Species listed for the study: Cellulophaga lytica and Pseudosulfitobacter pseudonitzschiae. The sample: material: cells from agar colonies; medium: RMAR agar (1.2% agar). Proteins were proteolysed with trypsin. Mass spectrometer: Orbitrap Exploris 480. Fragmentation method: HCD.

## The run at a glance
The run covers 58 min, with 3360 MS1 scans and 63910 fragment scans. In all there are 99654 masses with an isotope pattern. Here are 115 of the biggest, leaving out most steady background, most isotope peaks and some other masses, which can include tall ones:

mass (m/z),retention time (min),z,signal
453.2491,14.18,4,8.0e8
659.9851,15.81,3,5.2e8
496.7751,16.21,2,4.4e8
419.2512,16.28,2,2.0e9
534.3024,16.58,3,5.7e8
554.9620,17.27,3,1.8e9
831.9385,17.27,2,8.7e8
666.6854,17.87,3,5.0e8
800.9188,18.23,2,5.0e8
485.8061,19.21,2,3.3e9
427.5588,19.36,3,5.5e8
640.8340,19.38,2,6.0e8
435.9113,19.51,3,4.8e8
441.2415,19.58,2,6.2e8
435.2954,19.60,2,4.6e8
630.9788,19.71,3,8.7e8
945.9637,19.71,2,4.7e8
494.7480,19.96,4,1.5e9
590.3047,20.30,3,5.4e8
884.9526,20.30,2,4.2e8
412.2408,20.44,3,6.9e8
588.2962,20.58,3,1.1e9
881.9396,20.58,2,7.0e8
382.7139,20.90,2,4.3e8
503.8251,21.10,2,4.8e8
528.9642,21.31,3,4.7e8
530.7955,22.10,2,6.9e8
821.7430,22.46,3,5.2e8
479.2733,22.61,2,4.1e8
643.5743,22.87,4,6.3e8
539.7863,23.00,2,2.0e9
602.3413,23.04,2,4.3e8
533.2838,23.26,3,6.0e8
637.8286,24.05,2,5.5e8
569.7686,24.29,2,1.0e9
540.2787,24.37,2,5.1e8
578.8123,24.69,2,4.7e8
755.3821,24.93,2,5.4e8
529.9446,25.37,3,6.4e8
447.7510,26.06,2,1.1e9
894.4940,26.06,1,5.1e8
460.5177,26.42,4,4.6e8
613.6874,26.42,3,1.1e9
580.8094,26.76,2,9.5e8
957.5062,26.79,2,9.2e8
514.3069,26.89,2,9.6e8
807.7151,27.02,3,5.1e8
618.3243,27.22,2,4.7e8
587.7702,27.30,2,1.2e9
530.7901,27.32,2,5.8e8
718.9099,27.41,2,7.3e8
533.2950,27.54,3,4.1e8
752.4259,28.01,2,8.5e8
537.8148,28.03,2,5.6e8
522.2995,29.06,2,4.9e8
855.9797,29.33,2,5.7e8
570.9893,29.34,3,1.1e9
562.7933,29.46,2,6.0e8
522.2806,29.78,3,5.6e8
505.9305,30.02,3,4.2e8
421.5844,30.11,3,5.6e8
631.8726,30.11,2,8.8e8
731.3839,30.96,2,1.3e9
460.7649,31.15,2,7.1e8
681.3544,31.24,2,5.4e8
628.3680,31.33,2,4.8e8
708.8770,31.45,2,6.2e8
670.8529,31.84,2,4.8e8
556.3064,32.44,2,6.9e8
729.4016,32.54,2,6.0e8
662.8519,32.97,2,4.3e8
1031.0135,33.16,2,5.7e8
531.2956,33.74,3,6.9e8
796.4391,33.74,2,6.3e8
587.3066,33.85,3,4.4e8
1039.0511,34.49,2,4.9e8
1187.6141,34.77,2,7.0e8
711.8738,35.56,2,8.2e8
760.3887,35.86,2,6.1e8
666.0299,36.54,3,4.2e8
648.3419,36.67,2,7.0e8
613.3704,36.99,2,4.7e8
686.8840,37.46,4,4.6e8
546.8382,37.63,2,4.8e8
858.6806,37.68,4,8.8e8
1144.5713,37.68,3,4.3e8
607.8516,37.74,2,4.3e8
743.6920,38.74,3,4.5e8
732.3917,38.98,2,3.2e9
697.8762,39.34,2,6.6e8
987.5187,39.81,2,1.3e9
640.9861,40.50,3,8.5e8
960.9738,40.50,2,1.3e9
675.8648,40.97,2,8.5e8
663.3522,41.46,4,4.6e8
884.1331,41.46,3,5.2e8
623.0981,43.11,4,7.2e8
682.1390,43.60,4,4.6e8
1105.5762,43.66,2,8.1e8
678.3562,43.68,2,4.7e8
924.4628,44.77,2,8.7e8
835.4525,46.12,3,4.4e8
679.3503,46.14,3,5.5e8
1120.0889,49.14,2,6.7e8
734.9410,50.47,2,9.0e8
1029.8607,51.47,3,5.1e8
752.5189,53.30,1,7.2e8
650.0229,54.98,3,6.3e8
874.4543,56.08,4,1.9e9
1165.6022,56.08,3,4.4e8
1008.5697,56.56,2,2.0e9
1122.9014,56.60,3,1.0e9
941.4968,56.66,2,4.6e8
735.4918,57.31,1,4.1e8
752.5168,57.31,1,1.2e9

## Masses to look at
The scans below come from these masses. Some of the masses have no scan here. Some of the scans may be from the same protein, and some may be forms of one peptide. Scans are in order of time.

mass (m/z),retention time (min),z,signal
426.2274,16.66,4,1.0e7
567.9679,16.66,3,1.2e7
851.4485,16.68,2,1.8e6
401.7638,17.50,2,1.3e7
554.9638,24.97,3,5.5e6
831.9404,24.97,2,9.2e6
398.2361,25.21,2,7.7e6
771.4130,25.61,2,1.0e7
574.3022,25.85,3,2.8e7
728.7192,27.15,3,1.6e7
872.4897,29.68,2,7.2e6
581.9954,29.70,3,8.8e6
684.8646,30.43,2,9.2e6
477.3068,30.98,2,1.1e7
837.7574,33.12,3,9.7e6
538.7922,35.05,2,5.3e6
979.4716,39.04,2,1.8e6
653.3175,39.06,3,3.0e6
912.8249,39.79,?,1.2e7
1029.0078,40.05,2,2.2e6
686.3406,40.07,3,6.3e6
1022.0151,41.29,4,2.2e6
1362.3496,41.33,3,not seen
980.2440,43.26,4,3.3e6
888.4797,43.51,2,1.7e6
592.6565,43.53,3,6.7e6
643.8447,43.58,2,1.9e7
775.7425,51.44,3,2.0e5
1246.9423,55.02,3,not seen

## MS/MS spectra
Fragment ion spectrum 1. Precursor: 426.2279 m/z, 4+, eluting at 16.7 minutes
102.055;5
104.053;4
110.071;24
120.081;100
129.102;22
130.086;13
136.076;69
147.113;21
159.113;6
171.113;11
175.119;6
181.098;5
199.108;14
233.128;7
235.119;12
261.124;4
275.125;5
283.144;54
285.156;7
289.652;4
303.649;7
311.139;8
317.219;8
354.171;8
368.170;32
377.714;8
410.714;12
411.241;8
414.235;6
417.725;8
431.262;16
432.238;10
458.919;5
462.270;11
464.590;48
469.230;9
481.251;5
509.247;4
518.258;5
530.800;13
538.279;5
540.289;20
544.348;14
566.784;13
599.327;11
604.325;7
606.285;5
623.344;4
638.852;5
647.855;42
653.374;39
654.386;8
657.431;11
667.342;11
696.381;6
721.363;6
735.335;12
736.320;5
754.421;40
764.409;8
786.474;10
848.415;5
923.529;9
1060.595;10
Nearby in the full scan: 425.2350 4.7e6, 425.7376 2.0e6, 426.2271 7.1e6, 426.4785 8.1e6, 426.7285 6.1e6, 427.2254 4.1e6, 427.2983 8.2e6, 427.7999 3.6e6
Proposed peptides: {"FYPPHHHEIINGLK": "secure"}
Protein: Alpha/beta hydrolase fold protein (Celly_1940, F0RD61)
Explained peaks:
102.055  imm E
110.071  imm H
120.081  imm F
129.102  y1-H2O
130.086  y1-NH3
136.076  imm Y
147.113  y1
159.113  y3++
171.113  int GL
233.128  int YP-CO
235.119  int PH
261.124  int YP
275.125  int HH
283.144  a2
285.156  int ING
311.139  b2
317.219  y3
414.235  y4-NH3
431.262  y4
432.238  y11+++
462.270  y8++
464.590  y12+++
469.230  int PPHH
530.800  y9++
544.348  y5
599.327  y10++
638.852  y11-H2O++
647.855  y11++
657.431  y6
696.381  y12++
735.335  int PPHHHE
786.474  y7
923.529  y8
1060.595  y9

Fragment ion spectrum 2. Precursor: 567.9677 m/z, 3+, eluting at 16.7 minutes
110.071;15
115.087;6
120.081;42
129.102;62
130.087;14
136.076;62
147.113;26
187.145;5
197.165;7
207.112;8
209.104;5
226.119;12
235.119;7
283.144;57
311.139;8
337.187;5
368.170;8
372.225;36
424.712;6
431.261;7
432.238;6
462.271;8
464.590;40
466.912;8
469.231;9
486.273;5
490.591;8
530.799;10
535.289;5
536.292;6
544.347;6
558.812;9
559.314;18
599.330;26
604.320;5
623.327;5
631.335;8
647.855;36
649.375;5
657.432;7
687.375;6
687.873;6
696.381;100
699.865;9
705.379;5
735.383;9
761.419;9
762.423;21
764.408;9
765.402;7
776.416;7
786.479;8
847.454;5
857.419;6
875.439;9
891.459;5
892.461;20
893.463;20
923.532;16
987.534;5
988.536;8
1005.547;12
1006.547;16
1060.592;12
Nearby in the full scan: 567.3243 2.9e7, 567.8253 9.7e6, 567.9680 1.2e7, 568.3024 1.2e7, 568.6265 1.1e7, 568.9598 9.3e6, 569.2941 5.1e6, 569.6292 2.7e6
The same neutral mass as scan 1, in a different charge state and at about the same time. Recurring here: that scan's y8++, y9, y9++, y10++, y11++, y11+++, y12++ and y12+++.
Proposed peptides: {"FYPPHHHEIINGLK": "secure"}
Protein: Alpha/beta hydrolase fold protein (Celly_1940, F0RD61)
Explained peaks:
110.071  imm H
120.081  imm F
129.102  y1-H2O
130.087  y1-NH3
136.076  imm Y
147.113  y1
235.119  int PH
283.144  a2
311.139  b2
431.261  y4
432.238  y11+++
462.271  y8++
464.590  y12+++
469.231  int PPHH
530.799  y9++
544.347  y5
599.330  y10++
647.855  y11++
657.432  y6
687.375  y12-H2O++
687.873  y12-NH3++
696.381  y12++
786.479  y7
923.532  y8
1060.592  y9
Another precursor seems to contribute: KIQDLYPQK/2 at m/z 566.82, with y3 372.225, y4 535.289, b6 761.419, y7 891.459

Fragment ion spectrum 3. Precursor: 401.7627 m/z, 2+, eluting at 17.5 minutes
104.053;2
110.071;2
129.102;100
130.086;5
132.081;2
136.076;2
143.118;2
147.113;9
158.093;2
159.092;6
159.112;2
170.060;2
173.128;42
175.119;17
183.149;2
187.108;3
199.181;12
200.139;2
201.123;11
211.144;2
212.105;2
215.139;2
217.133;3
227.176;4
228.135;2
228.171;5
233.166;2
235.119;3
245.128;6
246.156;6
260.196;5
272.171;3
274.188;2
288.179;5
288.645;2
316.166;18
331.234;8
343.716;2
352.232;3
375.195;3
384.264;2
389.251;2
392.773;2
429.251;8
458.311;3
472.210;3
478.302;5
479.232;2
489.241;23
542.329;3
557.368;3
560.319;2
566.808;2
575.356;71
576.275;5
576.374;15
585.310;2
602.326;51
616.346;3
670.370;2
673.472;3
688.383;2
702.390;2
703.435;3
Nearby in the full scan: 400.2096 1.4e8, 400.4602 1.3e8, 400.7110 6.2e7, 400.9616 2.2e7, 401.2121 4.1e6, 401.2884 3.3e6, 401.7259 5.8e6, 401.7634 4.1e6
Proposed peptides: {"VKPFALK": "probable"}
Protein: Gliding-associated putative ABC transporter substrate-binding component GldG (Celly_3201, F0REK3)
Explained peaks:
129.102  y1-H2O
130.086  y1-NH3
147.113  y1
211.144  b2-NH3
228.135  b4-NH3++
228.171  b2
260.196  y2
272.171  b5++
288.179  y5++
316.166  int PFA
331.234  y3
343.716  y6-NH3++
352.232  y6++
429.251  int PFAL
478.302  y4
575.356  y5

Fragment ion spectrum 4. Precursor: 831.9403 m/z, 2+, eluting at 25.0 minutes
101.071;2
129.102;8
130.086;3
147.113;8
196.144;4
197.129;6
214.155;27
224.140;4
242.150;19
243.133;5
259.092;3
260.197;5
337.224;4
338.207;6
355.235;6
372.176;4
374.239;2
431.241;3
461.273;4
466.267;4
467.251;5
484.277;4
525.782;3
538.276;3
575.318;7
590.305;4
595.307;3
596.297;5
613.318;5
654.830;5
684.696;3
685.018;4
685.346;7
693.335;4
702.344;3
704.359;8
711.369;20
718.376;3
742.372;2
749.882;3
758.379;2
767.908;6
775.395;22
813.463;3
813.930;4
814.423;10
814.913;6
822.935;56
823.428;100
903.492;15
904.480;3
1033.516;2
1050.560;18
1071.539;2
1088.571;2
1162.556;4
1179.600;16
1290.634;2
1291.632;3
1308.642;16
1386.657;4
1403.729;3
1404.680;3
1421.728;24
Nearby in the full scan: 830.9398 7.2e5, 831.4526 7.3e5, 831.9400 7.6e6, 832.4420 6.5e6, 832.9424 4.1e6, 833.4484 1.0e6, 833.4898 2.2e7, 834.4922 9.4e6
Proposed peptides: {"QILEEFKAENSNIK": "secure"}
Protein: Gliding-associated putative ABC transporter substrate-binding component GldG (Celly_3201, F0REK3)
Explained peaks:
101.071  a1
129.102  y1-H2O
130.086  y1-NH3
147.113  y1
214.155  a2
224.140  b2-H2O
242.150  b2
243.133  int LE
259.092  int EE
260.197  y2
337.224  b3-H2O
338.207  b3-NH3
355.235  b3
372.176  int LEE
374.239  y3
461.273  y4
466.267  b4-H2O
467.251  b4-NH3
484.277  b4
525.782  y9++
575.318  y5
590.305  y10++
595.307  b5-H2O
596.297  b5-NH3
613.318  b5
654.830  y11++
693.335  b12-H2O++
702.344  b12++
704.359  y6
711.369  y12++
742.372  b6-H2O
749.882  b13-H2O++
767.908  y13++
775.395  y7
822.935  precursor-H2O++
823.428  precursor-NH3++
903.492  y8
1050.560  y9
1071.539  b9-NH3
1088.571  b9
1179.600  y10
1290.634  y11-H2O
1291.632  y11-H2O isotope
1308.642  y11
1386.657  b12-NH3
1403.729  y12-H2O
1421.728  y12

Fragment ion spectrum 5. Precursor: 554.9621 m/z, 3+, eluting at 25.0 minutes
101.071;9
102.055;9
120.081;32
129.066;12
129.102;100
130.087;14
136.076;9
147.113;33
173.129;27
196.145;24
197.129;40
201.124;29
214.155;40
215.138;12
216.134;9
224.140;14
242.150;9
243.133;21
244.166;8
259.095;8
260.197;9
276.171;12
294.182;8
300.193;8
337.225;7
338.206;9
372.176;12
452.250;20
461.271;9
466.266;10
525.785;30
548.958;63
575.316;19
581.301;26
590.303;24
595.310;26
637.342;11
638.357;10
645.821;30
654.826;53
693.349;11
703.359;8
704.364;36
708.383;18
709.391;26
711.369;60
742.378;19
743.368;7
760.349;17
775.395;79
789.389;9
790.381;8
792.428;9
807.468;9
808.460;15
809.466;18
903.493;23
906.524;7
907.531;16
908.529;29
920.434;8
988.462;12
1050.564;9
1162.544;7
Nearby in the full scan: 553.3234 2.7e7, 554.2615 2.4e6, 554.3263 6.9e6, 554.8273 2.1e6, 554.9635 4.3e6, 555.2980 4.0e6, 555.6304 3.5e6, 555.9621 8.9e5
Same neutral mass as scan 4, at another charge and at about the same time. Shared peaks include that scan's y6, y7, y8, y9, y9++, y10++, y11++ and y12++.
Proposed peptides: {"QILEEFKAENSNIK": "secure"}
Protein: Gliding-associated putative ABC transporter substrate-binding component GldG (Celly_3201, F0REK3)
Explained peaks:
101.071  a1
102.055  imm E
120.081  imm F
129.102  y1-H2O
130.087  y1-NH3
147.113  y1
214.155  a2
215.138  int LE-CO
224.140  b2-H2O
242.150  b2
243.133  int LE
259.095  int EE
260.197  y2
276.171  int FK
337.225  b3-H2O
338.206  b3-NH3
372.176  int LEE
452.250  y8++
461.271  y4
466.266  b4-H2O
525.785  y9++
548.958  precursor-H2O+++
575.316  y5
581.301  y10-H2O++
590.303  y10++
595.310  b5-H2O
645.821  y11-H2O++
654.826  y11++
693.349  b12-H2O++
704.364  y6
711.369  y12++
742.378  b6-H2O
743.368  b6-NH3
775.395  y7
903.493  y8
1050.564  y9

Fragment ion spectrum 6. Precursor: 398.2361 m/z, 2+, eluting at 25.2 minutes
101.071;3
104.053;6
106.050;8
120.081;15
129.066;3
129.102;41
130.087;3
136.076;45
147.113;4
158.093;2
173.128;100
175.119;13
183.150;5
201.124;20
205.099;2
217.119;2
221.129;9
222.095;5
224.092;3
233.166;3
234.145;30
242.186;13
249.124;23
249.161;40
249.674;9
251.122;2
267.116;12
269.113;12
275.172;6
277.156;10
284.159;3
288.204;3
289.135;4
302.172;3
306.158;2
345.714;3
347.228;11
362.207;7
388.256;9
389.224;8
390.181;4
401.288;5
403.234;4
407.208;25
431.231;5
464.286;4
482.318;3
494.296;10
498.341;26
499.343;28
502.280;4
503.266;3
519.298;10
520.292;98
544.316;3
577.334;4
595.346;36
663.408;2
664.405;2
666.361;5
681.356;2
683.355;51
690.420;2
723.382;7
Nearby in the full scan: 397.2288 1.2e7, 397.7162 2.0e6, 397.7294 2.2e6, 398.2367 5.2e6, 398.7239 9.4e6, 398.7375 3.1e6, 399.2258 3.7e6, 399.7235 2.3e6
Proposed peptides: {"SLTFIKS": "secure"}
Protein: Alpha/beta hydrolase fold protein (Celly_1940, F0RD61)
Explained peaks:
106.050  y1
120.081  imm F
173.128  a2
201.124  b2
217.119  y2-NH3
234.145  y2
284.159  b3-H2O
302.172  b3
345.714  b6++
347.228  y3
362.207  int LTF
431.231  b4-H2O
494.296  y4
544.316  b5-H2O
577.334  y5-H2O
595.346  y5
690.420  b6

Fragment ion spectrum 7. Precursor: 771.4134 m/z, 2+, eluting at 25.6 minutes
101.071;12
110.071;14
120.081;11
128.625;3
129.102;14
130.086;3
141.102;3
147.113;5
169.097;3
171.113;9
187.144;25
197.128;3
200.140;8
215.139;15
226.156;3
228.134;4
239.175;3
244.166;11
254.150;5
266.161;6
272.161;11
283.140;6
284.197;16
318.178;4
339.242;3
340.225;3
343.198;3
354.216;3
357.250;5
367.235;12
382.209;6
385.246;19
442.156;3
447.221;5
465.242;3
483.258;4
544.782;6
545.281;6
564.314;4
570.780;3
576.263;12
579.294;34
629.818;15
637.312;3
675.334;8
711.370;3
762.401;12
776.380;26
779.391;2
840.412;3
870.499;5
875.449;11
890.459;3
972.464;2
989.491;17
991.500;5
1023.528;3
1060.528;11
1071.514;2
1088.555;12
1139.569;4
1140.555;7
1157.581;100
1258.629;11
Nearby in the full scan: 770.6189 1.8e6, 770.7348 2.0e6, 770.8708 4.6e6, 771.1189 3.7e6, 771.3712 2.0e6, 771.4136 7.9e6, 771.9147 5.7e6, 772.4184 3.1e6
Proposed peptides: {"LGLTPANVTVEENGK": "secure"}
Protein: Gliding-associated putative ABC transporter substrate-binding component GldG (Celly_3201, F0REK3)
Explained peaks:
129.102  y1-H2O
130.086  y1-NH3
141.102  int PA-CO
147.113  y1
169.097  int PA
171.113  b2
254.150  int GLT-H2O
272.161  int GLT
283.140  int PAN
284.197  b3
318.178  y3
357.250  a4
367.235  b4-H2O
382.209  int PANV
385.246  b4
447.221  y4
483.258  int PANVT
570.780  y11-NH3++
576.263  y5
579.294  y11++
629.818  y12++
675.334  y6
762.401  precursor-H2O++
776.380  y7
875.449  y8
972.464  y9-NH3
989.491  y9
1060.528  y10
1139.569  y11-H2O
1140.555  y11-NH3
1157.581  y11
1258.629  y12
Another precursor seems to contribute: TIQPNDDVNKSQSSNDTFPTGMHIAAYK/4 at m/z 770.62, with b2 215.139, b3 343.198, y8 890.459, y9 991.500, y10 1088.555

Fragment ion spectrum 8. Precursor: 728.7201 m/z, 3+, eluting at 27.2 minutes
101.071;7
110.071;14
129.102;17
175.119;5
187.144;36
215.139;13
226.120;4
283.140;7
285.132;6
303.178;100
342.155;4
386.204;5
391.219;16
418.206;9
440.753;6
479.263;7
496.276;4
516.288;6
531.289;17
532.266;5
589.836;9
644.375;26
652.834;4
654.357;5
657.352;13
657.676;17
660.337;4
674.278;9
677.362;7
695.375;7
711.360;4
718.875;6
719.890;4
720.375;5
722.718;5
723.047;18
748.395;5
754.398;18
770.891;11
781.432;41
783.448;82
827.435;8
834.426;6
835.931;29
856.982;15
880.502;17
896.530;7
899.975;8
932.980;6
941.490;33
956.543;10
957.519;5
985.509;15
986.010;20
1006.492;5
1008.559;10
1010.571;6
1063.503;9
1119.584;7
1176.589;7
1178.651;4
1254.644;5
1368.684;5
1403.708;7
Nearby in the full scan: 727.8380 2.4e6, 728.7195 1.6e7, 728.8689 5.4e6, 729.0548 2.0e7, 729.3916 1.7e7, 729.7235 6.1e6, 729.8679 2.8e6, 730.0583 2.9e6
Proposed peptides: {"TLGNKYAEEGLQVHLIDQR": "secure"}
Protein: Alpha/beta hydrolase fold protein (Celly_1940, F0RD61)
Explained peaks:
101.071  imm Q
110.071  imm H
175.119  y1
187.144  a2
215.139  b2
303.178  y2
386.204  b4
391.219  y6++
418.206  y3
440.753  y7++
479.263  int HLID
531.289  y4
589.836  y10++
644.375  y5
652.834  b12++
654.357  y11++
660.337  b6-NH3
677.362  b6
718.875  y12++
722.718  precursor-H2O+++
723.047  precursor-NH3+++
748.395  b7
754.398  y13++
770.891  b14++
781.432  y6
827.435  b15++
835.931  y14++
880.502  y7
899.975  y15++
932.980  b17-NH3++
941.490  b17++
985.509  y17++
986.010  y17++ isotope
1006.492  b9
1008.559  y8
1063.503  b10
1176.589  b11
1403.708  b13

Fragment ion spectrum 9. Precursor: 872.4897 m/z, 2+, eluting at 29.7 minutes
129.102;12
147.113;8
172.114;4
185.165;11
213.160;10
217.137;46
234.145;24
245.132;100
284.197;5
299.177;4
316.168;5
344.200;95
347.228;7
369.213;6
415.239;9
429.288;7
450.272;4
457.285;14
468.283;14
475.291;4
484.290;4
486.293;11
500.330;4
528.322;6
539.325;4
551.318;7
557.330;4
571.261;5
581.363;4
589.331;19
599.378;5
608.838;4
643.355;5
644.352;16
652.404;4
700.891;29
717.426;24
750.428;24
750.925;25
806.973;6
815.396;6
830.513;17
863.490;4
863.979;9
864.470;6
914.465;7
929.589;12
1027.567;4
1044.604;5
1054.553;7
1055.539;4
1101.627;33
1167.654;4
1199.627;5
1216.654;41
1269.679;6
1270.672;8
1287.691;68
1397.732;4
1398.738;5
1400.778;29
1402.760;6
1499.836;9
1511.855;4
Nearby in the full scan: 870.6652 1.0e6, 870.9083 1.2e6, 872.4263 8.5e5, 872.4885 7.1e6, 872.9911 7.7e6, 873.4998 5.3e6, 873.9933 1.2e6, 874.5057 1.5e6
Proposed peptides: {"MLVIADGDVIKNQISK": "secure"}
Protein: Gliding-associated putative ABC transporter substrate-binding component GldG (Celly_3201, F0REK3)
Explained peaks:
129.102  y1-H2O
147.113  y1
185.165  int LV-CO
213.160  int LV
217.137  a2
234.145  y2
245.132  b2
284.197  int VIA
344.200  b3
347.228  y3
429.288  a4
457.285  b4
475.291  y4
484.290  int IKNQ
500.330  a5
528.322  b5
551.318  y10++
589.331  y5
643.355  b6
644.352  y12++
700.891  y13++
717.426  y6
750.428  y14++
750.925  y14++ isotope
806.973  y15++
815.396  b8
830.513  y7
863.490  precursor-H2O++
863.979  precursor-NH3++
914.465  b9
1044.604  y9
1101.627  y10
1199.627  y11-NH3
1216.654  y11
1269.679  b12
1270.672  y12-NH3
1287.691  y12
1400.778  y13
1499.836  y14

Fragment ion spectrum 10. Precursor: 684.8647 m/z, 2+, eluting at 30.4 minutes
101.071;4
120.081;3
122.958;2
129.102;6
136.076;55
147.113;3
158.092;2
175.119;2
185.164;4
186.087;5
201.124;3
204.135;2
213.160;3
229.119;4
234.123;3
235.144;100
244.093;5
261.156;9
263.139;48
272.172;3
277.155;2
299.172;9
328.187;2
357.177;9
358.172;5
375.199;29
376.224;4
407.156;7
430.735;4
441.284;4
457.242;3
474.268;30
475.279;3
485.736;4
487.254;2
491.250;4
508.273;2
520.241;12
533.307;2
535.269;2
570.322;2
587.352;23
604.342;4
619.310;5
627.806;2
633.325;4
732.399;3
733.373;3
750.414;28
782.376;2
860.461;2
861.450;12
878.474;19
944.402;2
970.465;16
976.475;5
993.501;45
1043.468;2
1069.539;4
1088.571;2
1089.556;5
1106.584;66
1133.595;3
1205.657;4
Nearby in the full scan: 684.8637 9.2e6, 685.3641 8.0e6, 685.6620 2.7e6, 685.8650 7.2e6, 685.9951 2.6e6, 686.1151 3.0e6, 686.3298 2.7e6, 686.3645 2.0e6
Proposed peptides: {"YVLDQYIVNGGK": "secure"}
Protein: Gliding-associated putative ABC transporter substrate-binding component GldG (Celly_3201, F0REK3)
Explained peaks:
101.071  imm Q
129.102  y1-H2O
136.076  imm Y
147.113  y1
185.164  int VL-CO
201.124  int LD-CO
204.135  y2
213.160  int VL
229.119  int LD
235.144  a2
244.093  int DQ
261.156  y3
263.139  b2
277.155  int YI
328.187  int VLD
357.177  int LDQ
358.172  y4-NH3
375.199  y4
376.224  b3
407.156  int DQY
457.242  y5-NH3
474.268  y5
491.250  b4
520.241  int LDQY
570.322  y6-NH3
587.352  y6
619.310  b5
750.414  y7
782.376  b6
861.450  y8-NH3
878.474  y8
976.475  y9-NH3
993.501  y9
1088.571  y10-H2O
1089.556  y10-NH3
1106.584  y10
1205.657  y11

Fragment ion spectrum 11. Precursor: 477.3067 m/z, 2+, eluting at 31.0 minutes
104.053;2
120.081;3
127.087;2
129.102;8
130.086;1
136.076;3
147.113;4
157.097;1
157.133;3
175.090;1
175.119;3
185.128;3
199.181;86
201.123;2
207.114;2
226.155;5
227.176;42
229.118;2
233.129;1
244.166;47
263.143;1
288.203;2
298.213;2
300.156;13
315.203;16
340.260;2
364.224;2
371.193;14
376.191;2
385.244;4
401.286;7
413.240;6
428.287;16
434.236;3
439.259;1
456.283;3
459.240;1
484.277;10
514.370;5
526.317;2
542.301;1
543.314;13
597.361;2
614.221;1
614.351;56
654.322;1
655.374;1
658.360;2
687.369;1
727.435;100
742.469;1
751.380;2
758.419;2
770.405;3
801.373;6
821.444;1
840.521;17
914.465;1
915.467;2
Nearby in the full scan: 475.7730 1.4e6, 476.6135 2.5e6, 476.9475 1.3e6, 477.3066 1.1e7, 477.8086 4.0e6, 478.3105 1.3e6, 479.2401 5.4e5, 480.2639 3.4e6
Proposed peptides: {"LLIADIAPK": "secure"}
Protein: Alpha/beta hydrolase fold protein (Celly_1940, F0RD61)
Explained peaks:
129.102  y1-H2O
130.086  y1-NH3
147.113  y1
157.133  int IA-CO
185.128  int IA
199.181  a2
201.123  int DI-CO
226.155  y2-H2O
227.176  b2
229.118  int DI
244.166  y2
298.213  int LIA
300.156  int IAD
315.203  y3
340.260  b3
364.224  y7++
371.193  int ADIA
413.240  int LIAD
428.287  y4
543.314  y5
614.351  y6
727.435  y7
840.521  y8

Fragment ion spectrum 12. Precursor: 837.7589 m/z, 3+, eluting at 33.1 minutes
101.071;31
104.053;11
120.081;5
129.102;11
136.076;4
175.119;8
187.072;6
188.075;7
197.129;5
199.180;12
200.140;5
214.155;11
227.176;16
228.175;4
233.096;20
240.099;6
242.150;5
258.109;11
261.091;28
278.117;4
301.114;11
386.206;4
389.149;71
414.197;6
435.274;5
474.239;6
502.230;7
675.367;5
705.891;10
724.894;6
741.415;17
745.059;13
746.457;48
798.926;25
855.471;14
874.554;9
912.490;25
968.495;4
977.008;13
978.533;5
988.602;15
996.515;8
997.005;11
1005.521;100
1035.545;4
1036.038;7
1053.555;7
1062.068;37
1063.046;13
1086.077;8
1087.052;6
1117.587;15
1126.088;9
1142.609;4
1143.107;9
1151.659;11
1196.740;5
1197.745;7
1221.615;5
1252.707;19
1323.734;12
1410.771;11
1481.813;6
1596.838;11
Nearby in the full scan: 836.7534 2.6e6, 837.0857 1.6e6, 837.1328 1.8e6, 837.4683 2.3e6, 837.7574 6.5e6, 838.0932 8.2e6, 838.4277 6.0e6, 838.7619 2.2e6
Proposed peptides: {"MEQIGENIDASATYNKPTLFLR": "secure"}
Protein: Alpha/beta hydrolase fold protein (Celly_1940, F0RD61)
Explained peaks:
101.071  imm Q
104.053  imm M
120.081  imm F
136.076  imm Y
175.119  y1
187.072  int GE
214.155  int QI-CO
233.096  a2
240.099  int EQ-H2O
242.150  int QI
258.109  int EQ
261.091  b2
301.114  int GEN
389.149  b3
414.197  int IGEN
435.274  y3
474.239  a4
502.230  b4
705.891  y12++
741.415  y13++
746.457  y6
798.926  y14++
855.471  y15++
874.554  y7
912.490  y16++
968.495  y17-NH3++
977.008  y17++
988.602  y8
996.515  y18-H2O++
997.005  y18-NH3++
1005.521  y18++
1053.555  y19-NH3++
1062.068  y19++
1117.587  y20-NH3++
1126.088  y20++
1151.659  y9
1252.707  y10
1323.734  y11
1410.771  y12
1481.813  y13
1596.838  y14

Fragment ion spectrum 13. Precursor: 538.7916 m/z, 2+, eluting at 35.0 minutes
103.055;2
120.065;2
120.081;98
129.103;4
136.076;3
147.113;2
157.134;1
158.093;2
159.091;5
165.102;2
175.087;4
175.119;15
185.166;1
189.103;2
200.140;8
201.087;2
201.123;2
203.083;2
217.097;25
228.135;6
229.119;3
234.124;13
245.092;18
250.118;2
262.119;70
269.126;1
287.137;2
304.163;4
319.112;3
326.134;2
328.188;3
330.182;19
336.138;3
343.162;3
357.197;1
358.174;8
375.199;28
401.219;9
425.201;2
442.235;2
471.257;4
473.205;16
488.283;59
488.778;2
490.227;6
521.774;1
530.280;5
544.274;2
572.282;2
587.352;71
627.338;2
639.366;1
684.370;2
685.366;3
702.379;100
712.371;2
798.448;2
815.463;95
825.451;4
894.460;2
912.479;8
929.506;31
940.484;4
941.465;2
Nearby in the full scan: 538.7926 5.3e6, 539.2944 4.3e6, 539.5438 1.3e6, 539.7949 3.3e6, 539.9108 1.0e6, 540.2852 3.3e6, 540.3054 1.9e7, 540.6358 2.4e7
Proposed peptides: {"FNLDVLAER": "secure"}
Protein: Alpha/beta hydrolase fold protein (Celly_1940, F0RD61)
Explained peaks:
120.081  imm F
158.093  y1-NH3
175.119  y1
200.140  int NL-CO
201.087  int AE
201.123  int LD-CO
228.135  int NL
229.119  int LD
234.124  a2
245.092  b2-NH3
262.119  b2
287.137  y2-NH3
304.163  y2
328.188  int LDV
343.162  int NLD
357.197  b3-H2O
358.174  b3-NH3
375.199  b3
471.257  y4-NH3
473.205  b4-NH3
488.283  y4
490.227  b4
530.280  precursor-NH3++
587.352  y5
684.370  b6-H2O
702.379  b6
815.463  y7
912.479  y8-NH3
929.506  y8

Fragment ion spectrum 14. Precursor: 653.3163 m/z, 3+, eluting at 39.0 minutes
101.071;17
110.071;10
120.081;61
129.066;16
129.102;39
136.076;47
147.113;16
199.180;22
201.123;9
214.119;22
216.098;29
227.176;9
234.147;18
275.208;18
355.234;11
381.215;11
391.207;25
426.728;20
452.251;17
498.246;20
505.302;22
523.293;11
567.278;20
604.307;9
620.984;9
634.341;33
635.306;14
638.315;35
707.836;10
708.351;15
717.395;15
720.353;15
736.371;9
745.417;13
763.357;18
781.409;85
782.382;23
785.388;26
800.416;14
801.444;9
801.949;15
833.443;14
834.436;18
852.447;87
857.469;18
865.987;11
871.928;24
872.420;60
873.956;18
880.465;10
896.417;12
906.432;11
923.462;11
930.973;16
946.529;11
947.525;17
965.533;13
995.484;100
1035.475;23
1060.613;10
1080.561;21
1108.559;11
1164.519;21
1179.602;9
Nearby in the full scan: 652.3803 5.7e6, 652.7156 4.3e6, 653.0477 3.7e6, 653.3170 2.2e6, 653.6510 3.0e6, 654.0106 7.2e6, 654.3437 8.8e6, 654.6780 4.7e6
Proposed peptides: {"TNSIQHLEYSFADAFSK": "secure"}
Protein: Gliding-associated putative ABC transporter substrate-binding component GldG (Celly_3201, F0REK3)
Explained peaks:
101.071  imm Q
110.071  imm H
120.081  imm F
129.102  y1-H2O
136.076  imm Y
147.113  y1
216.098  b2
234.147  y2
381.215  y3
452.251  y4
567.278  y5
638.315  y6
707.836  y12++
763.357  y13-NH3++
785.388  y7
871.928  y15++
872.420  y8
923.462  b8
1035.475  y9
1164.519  y10

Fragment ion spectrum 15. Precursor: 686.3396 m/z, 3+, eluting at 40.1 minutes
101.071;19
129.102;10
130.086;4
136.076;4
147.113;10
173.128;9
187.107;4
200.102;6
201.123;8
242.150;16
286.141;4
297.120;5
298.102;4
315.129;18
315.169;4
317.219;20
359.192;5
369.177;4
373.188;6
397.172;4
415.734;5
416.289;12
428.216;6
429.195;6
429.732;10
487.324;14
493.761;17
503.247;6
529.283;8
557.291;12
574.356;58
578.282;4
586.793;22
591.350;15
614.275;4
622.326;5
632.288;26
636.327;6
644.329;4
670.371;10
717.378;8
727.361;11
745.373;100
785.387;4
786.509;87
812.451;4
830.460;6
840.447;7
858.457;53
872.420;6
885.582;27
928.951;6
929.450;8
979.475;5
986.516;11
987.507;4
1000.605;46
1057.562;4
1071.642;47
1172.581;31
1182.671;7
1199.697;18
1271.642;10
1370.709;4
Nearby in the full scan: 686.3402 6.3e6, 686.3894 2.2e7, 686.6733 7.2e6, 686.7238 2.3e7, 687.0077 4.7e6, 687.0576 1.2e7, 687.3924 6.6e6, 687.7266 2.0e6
Against scan 14, the neutral mass is about 99.07 Da heavier. Shared peaks include that scan's y1, y7 and y8. Shifted by that mass: scan 14's b2 to 315.169 (b3 here).
Proposed peptides: {"VTNSIQHLEYSFADAFSK": "probable"}
Protein: Gliding-associated putative ABC transporter substrate-binding component GldG (Celly_3201, F0REK3)
Explained peaks:
101.071  imm Q
129.102  y1-H2O
130.086  y1-NH3
136.076  imm Y
147.113  y1
173.128  a2
201.123  b2
315.169  b3
785.387  y7
872.420  y8
928.951  y16++
929.450  y16++ isotope
979.475  y17++
Another precursor seems to contribute: TSKGEEIIQADVVLSAVGIK/3 at m/z 686.39, with y3 317.219, y4 416.289, y5 487.324, b5 503.247, y6 574.356, b6 632.288, b7 745.373, y8 786.509, b8 858.457, y9 885.582, b9 986.516, y10 1000.605, b10 1057.562, y11 1071.642, b11 1172.581

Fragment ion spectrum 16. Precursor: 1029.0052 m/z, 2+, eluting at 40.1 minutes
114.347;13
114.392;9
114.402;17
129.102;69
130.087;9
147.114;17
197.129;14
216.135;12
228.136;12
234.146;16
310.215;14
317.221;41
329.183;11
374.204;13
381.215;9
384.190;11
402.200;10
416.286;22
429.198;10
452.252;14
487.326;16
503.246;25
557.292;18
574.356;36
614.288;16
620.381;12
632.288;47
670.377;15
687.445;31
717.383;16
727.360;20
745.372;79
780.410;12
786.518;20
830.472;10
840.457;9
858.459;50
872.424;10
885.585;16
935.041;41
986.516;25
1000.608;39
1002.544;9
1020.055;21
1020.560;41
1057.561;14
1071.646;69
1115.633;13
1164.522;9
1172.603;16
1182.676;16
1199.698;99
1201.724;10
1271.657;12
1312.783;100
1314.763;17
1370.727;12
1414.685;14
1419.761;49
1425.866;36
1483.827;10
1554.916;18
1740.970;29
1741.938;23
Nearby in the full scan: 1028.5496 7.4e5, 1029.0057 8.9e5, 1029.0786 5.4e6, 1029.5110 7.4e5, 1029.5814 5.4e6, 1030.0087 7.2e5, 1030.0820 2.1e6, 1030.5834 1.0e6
Relative to scan 14, this peptide measures about 99.07 Da heavier. Shared peaks include that scan's y1, y2, y3, y4, y8 and y10.
Proposed peptides: {"VTNSIQHLEYSFADAFSK": "probable"}
Protein: Gliding-associated putative ABC transporter substrate-binding component GldG (Celly_3201, F0REK3)
Explained peaks:
129.102  y1-H2O
130.087  y1-NH3
147.114  y1
216.135  y2-H2O
234.146  y2
374.204  a4
381.215  y3
384.190  b4-H2O
402.200  b4
452.252  y4
780.410  b7
872.424  y8
1164.522  y10
1414.685  y12

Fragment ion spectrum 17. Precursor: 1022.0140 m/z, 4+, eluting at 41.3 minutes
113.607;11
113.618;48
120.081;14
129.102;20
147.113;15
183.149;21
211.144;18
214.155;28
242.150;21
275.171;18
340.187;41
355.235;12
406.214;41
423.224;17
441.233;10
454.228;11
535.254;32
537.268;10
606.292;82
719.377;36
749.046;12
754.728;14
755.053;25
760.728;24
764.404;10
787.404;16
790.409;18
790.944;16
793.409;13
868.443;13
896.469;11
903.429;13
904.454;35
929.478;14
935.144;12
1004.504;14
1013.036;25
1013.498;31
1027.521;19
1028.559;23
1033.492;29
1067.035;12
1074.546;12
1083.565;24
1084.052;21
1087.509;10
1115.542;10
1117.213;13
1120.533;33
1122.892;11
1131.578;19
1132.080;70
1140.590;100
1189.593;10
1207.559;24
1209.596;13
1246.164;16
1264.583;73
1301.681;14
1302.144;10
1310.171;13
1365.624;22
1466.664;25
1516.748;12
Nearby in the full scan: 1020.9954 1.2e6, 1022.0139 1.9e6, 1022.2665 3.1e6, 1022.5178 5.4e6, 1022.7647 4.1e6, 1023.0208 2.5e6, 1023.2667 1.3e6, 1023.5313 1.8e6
Compared with scan 4, this peptide measures about 2422.16 Da heavier. The peaks in common include that scan's b2, b3 and y1.
Proposed peptides: {"QILEEFKAENSNIKFNFINPLETTGSSENAIAEMQK": "secure"}
Protein: Gliding-associated putative ABC transporter substrate-binding component GldG (Celly_3201, F0REK3)
Explained peaks:
120.081  imm F
129.102  y1-H2O
147.113  y1
183.149  int PL-CO
211.144  int PL
214.155  a2
242.150  b2
275.171  y2
340.187  int PLE
355.235  b3
406.214  y3
441.233  int PLET
454.228  int NPLE
535.254  y4
606.292  y5
719.377  y6
760.728  b19+++
790.409  y7
896.469  b15++
903.429  y17++
904.454  y8
1033.492  y9
1074.546  b18-H2O++
1083.565  b18++
1120.533  y10
1122.892  b30+++
1131.578  b19-H2O++
1132.080  b19-NH3++
1140.590  b19++
1207.559  y11
1264.583  y12
1301.681  b22-NH3++
1310.171  b22++
1365.624  y13
1466.664  y14
1516.748  b13

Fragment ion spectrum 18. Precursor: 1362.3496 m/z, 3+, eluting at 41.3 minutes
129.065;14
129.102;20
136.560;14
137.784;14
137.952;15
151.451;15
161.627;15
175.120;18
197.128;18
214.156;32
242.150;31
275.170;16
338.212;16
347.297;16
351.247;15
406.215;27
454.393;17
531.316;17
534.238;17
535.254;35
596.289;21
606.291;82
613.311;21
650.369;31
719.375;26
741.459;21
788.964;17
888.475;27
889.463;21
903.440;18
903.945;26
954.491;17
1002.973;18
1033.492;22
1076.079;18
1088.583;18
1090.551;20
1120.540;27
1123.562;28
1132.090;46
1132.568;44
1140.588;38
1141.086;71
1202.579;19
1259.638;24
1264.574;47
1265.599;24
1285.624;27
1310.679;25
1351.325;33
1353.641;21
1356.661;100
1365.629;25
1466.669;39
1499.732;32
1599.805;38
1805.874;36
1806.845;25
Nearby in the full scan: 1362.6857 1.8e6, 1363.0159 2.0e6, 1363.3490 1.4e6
The same neutral mass as scan 17, at another charge and at about the same time. Recurring here: that scan's y5, y6, y9, y10, y12, y13, y14 and y17++.
Proposed peptides: {"QILEEFKAENSNIKFNFINPLETTGSSENAIAEMQK": "probable"}
Protein: Gliding-associated putative ABC transporter substrate-binding component GldG (Celly_3201, F0REK3)
Explained peaks:
129.102  y1-H2O
214.156  a2
242.150  b2
275.170  y2
338.212  b3-NH3
406.215  y3
535.254  y4
596.289  b5-NH3
606.291  y5
613.311  b5
719.375  y6
888.475  b7
903.440  y17++
903.945  y17++ isotope
1033.492  y9
1088.583  b9
1090.551  y20++
1120.540  y10
1132.090  b19-NH3++
1140.588  b19++
1141.086  b19++ isotope
1264.574  y12
1356.661  precursor-NH3+++
1365.629  y13
1466.669  y14
1499.732  b13-NH3
1805.874  y17

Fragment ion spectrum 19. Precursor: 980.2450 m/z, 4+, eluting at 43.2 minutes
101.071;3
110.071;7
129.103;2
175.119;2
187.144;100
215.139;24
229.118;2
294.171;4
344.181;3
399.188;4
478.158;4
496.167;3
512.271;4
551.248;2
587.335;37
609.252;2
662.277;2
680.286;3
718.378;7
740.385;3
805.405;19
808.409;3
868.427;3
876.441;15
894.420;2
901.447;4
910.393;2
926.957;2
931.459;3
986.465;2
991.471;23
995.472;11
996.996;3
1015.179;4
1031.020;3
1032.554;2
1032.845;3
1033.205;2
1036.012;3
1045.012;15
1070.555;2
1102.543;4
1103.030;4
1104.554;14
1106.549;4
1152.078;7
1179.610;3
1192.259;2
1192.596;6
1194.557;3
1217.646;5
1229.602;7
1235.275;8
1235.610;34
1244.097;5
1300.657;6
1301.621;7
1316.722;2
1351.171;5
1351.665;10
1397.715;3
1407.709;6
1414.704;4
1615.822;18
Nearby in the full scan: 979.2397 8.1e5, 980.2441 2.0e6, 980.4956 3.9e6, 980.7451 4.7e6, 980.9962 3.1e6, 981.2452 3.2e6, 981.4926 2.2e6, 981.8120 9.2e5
Proposed peptides: unknown

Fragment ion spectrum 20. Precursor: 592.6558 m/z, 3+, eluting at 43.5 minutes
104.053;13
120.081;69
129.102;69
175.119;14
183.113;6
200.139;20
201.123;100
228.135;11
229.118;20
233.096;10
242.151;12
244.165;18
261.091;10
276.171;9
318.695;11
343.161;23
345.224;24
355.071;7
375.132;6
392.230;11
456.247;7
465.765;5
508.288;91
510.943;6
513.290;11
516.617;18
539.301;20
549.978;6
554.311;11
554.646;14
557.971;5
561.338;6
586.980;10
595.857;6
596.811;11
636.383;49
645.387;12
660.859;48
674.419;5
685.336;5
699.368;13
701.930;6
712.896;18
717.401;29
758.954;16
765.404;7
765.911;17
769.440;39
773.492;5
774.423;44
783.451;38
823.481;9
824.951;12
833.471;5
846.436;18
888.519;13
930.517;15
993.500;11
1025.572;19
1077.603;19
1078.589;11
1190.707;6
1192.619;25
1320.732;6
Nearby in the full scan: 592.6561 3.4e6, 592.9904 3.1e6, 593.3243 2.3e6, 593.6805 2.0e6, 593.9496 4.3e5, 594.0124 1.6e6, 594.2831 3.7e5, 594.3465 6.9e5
Proposed peptides: {"DLNLKDFFFKYGIR": "secure"}
Protein: Gliding-associated putative ABC transporter substrate-binding component GldG (Celly_3201, F0REK3)
Explained peaks:
120.081  imm F
175.119  y1
200.139  int LN-CO
201.123  a2
228.135  int LN
229.118  b2
276.171  int FK
318.695  y5++
343.161  b3
345.224  y3
392.230  y6++
456.247  b4
465.765  y7++
508.288  y4
516.617  y12+++
539.301  y8++
554.311  y13+++
554.646  y13+++ isotope
586.980  precursor-NH3+++
596.811  y9++
636.383  y5
660.859  y10++
699.368  b6
717.401  y11++
765.911  y12-NH3++
774.423  y12++
783.451  y6
846.436  b7
930.517  y7
993.500  b8
1192.619  y9

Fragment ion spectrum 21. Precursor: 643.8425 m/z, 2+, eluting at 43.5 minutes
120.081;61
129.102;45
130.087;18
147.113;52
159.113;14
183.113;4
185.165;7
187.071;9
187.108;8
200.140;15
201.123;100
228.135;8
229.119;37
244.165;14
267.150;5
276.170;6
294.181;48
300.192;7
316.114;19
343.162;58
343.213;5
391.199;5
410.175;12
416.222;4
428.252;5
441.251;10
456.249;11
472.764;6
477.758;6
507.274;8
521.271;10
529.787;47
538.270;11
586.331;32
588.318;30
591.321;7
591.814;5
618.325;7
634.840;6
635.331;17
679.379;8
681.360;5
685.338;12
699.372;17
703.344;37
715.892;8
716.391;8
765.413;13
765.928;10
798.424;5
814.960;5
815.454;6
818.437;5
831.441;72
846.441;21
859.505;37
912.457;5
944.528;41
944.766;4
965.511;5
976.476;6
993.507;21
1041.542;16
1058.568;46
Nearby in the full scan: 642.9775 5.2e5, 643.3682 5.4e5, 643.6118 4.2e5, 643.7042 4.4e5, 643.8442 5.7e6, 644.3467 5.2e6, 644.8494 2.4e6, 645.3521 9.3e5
Against scan 20, the neutral mass is about 489.28 Da lighter. Shared peaks include scan 20's b2, b3, b4, b6, b7 and b8. Shifted by that mass, divided by the ion's charge: that scan's y5 to 147.113 (y1 here), y6 to 294.181 (y2 here), y7 to 441.251 (y3 here), y9 to 703.344 (y5 here), y10++ to 416.222 (y6++ here).
Proposed peptides: {"DLNLKDFFFK": "secure"}
Protein: Gliding-associated putative ABC transporter substrate-binding component GldG (Celly_3201, F0REK3)
Explained peaks:
120.081  imm F
129.102  y1-H2O
130.087  y1-NH3
147.113  y1
200.140  int LN-CO
201.123  a2
228.135  int LN
229.119  b2
276.170  y2-H2O
294.181  y2
343.162  b3
391.199  int KDF
410.175  int DFF
416.222  y6++
428.252  a4
441.251  y3
456.249  b4
472.764  y7++
521.271  y8-NH3++
529.787  y8++
538.270  int KDFF
586.331  y9++
588.318  y4
634.840  precursor-H2O++
635.331  precursor-NH3++
681.360  b6-H2O
685.338  y5-H2O
699.372  b6
703.344  y5
818.437  a7
831.441  y6
846.441  b7
944.528  y7
965.511  a8
976.476  b8-NH3
993.507  b8
1041.542  y8-NH3
1058.568  y8

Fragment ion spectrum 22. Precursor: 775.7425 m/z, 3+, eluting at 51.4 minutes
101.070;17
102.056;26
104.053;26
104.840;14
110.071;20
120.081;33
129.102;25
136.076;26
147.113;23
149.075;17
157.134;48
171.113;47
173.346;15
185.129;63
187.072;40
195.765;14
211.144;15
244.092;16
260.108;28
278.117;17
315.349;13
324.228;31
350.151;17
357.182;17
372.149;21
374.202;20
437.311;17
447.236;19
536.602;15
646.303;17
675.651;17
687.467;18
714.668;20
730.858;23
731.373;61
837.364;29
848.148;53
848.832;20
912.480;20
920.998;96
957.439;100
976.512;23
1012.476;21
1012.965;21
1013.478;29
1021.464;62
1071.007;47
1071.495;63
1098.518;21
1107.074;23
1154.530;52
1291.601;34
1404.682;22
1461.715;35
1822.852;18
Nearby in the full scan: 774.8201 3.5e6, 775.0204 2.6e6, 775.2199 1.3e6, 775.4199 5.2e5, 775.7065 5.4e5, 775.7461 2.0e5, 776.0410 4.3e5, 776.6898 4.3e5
Proposed peptides: {"LGEGQPLLILHGFLGMSDNWK": "probable"}
Protein: Alpha/beta hydrolase fold protein (Celly_1940, F0RD61)
Explained peaks:
101.070  imm Q
102.056  imm E
104.053  imm M
110.071  imm H
120.081  imm F
129.102  y1-H2O
147.113  y1
171.113  b2
244.092  int GEG
324.228  int PLL
357.182  b4
447.236  y3
646.303  y11++
837.364  y7
912.480  y16-NH3++
920.998  y16++
976.512  y17-NH3++
1154.530  y10
1291.601  y11
1404.682  y12

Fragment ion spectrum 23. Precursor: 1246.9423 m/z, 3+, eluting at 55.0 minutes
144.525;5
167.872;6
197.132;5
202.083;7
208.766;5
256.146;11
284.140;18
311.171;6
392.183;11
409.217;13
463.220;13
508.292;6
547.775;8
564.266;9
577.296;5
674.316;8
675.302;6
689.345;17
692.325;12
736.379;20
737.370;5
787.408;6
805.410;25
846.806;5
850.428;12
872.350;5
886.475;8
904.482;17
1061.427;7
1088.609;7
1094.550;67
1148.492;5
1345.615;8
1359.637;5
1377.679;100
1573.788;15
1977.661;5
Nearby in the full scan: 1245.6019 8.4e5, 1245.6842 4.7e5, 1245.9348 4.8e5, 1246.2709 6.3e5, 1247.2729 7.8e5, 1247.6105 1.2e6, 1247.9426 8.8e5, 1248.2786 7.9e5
Proposed peptides: {"DIYATQIVLAQGDGNNSQYNPVPWPFNPMVFSR": "probable"}
Protein: Gliding-associated putative ABC transporter substrate-binding component GldG (Celly_3201, F0REK3)
Explained peaks:
202.083  int NS
256.146  int PW-CO
284.140  int PW
311.171  int NPV
392.183  b3
409.217  y3
463.220  b4
508.292  y4
547.775  y9++
564.266  b5
674.316  b6-H2O
675.302  b6-NH3
689.345  y11++
692.325  b6
736.379  y6
787.408  y13++
805.410  b7
850.428  y7
886.475  b8-H2O
904.482  b8
1088.609  b10
1094.550  y9
1377.679  y11
1573.788  y13

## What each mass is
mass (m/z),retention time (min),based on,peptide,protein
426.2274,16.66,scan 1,FYPPHHHEIINGLK,Alpha/beta hydrolase fold protein (F0RD61)
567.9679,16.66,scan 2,FYPPHHHEIINGLK,Alpha/beta hydrolase fold protein (F0RD61)
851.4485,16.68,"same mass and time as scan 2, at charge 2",FYPPHHHEIINGLK,Alpha/beta hydrolase fold protein (F0RD61)
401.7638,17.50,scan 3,VKPFALK,Gliding-associated putative ABC transporter substrate-binding component GldG (F0REK3)
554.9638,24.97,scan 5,QILEEFKAENSNIK,Gliding-associated putative ABC transporter substrate-binding component GldG (F0REK3)
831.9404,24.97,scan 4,QILEEFKAENSNIK,Gliding-associated putative ABC transporter substrate-binding component GldG (F0REK3)
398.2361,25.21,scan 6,SLTFIKS,Alpha/beta hydrolase fold protein (F0RD61)
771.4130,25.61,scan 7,LGLTPANVTVEENGK,Gliding-associated putative ABC transporter substrate-binding component GldG (F0REK3)
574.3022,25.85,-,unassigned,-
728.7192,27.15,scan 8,TLGNKYAEEGLQVHLIDQR,Alpha/beta hydrolase fold protein (F0RD61)
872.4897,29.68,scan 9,MLVIADGDVIKNQISK,Gliding-associated putative ABC transporter substrate-binding component GldG (F0REK3)
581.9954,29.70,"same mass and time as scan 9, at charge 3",MLVIADGDVIKNQISK,Gliding-associated putative ABC transporter substrate-binding component GldG (F0REK3)
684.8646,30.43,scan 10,YVLDQYIVNGGK,Gliding-associated putative ABC transporter substrate-binding component GldG (F0REK3)
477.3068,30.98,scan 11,LLIADIAPK,Alpha/beta hydrolase fold protein (F0RD61)
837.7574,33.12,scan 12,MEQIGENIDASATYNKPTLFLR,Alpha/beta hydrolase fold protein (F0RD61)
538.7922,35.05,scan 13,FNLDVLAER,Alpha/beta hydrolase fold protein (F0RD61)
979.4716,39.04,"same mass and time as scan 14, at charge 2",TNSIQHLEYSFADAFSK,Gliding-associated putative ABC transporter substrate-binding component GldG (F0REK3)
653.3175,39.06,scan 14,TNSIQHLEYSFADAFSK,Gliding-associated putative ABC transporter substrate-binding component GldG (F0REK3)
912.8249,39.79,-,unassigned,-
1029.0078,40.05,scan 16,VTNSIQHLEYSFADAFSK,Gliding-associated putative ABC transporter substrate-binding component GldG (F0REK3)
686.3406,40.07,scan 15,VTNSIQHLEYSFADAFSK,Gliding-associated putative ABC transporter substrate-binding component GldG (F0REK3)
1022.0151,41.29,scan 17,QILEEFKAENSNIKFNFINPLETTGSSENAIAEMQK,Gliding-associated putative ABC transporter substrate-binding component GldG (F0REK3)
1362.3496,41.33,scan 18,QILEEFKAENSNIKFNFINPLETTGSSENAIAEMQK,Gliding-associated putative ABC transporter substrate-binding component GldG (F0REK3)
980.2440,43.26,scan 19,unassigned,-
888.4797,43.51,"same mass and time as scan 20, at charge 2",DLNLKDFFFKYGIR,Gliding-associated putative ABC transporter substrate-binding component GldG (F0REK3)
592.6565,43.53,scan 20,DLNLKDFFFKYGIR,Gliding-associated putative ABC transporter substrate-binding component GldG (F0REK3)
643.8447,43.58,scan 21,DLNLKDFFFK,Gliding-associated putative ABC transporter substrate-binding component GldG (F0REK3)
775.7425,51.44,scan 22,LGEGQPLLILHGFLGMSDNWK,Alpha/beta hydrolase fold protein (F0RD61)
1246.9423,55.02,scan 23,DIYATQIVLAQGDGNNSQYNPVPWPFNPMVFSR,Gliding-associated putative ABC transporter substrate-binding component GldG (F0REK3)

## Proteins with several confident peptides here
- Scans 1, 2, 6, 8, 11, 12, 13 and 22: 7 peptides of Alpha/beta hydrolase fold protein (Celly_1940, F0RD61). These scans cover residues 9-48, 106-128, 174-204 and 250-256 of its 256 residues.
- Scans 3, 4, 5, 7, 9, 10, 14, 15, 16, 17, 18, 20, 21 and 23: 11 peptides of Gliding-associated putative ABC transporter substrate-binding component GldG (Celly_3201, F0REK3). These scans cover residues 77-127, 163-180, 256-267, 295-308, 316-348, 434-440 and 451-466 of its 555 residues.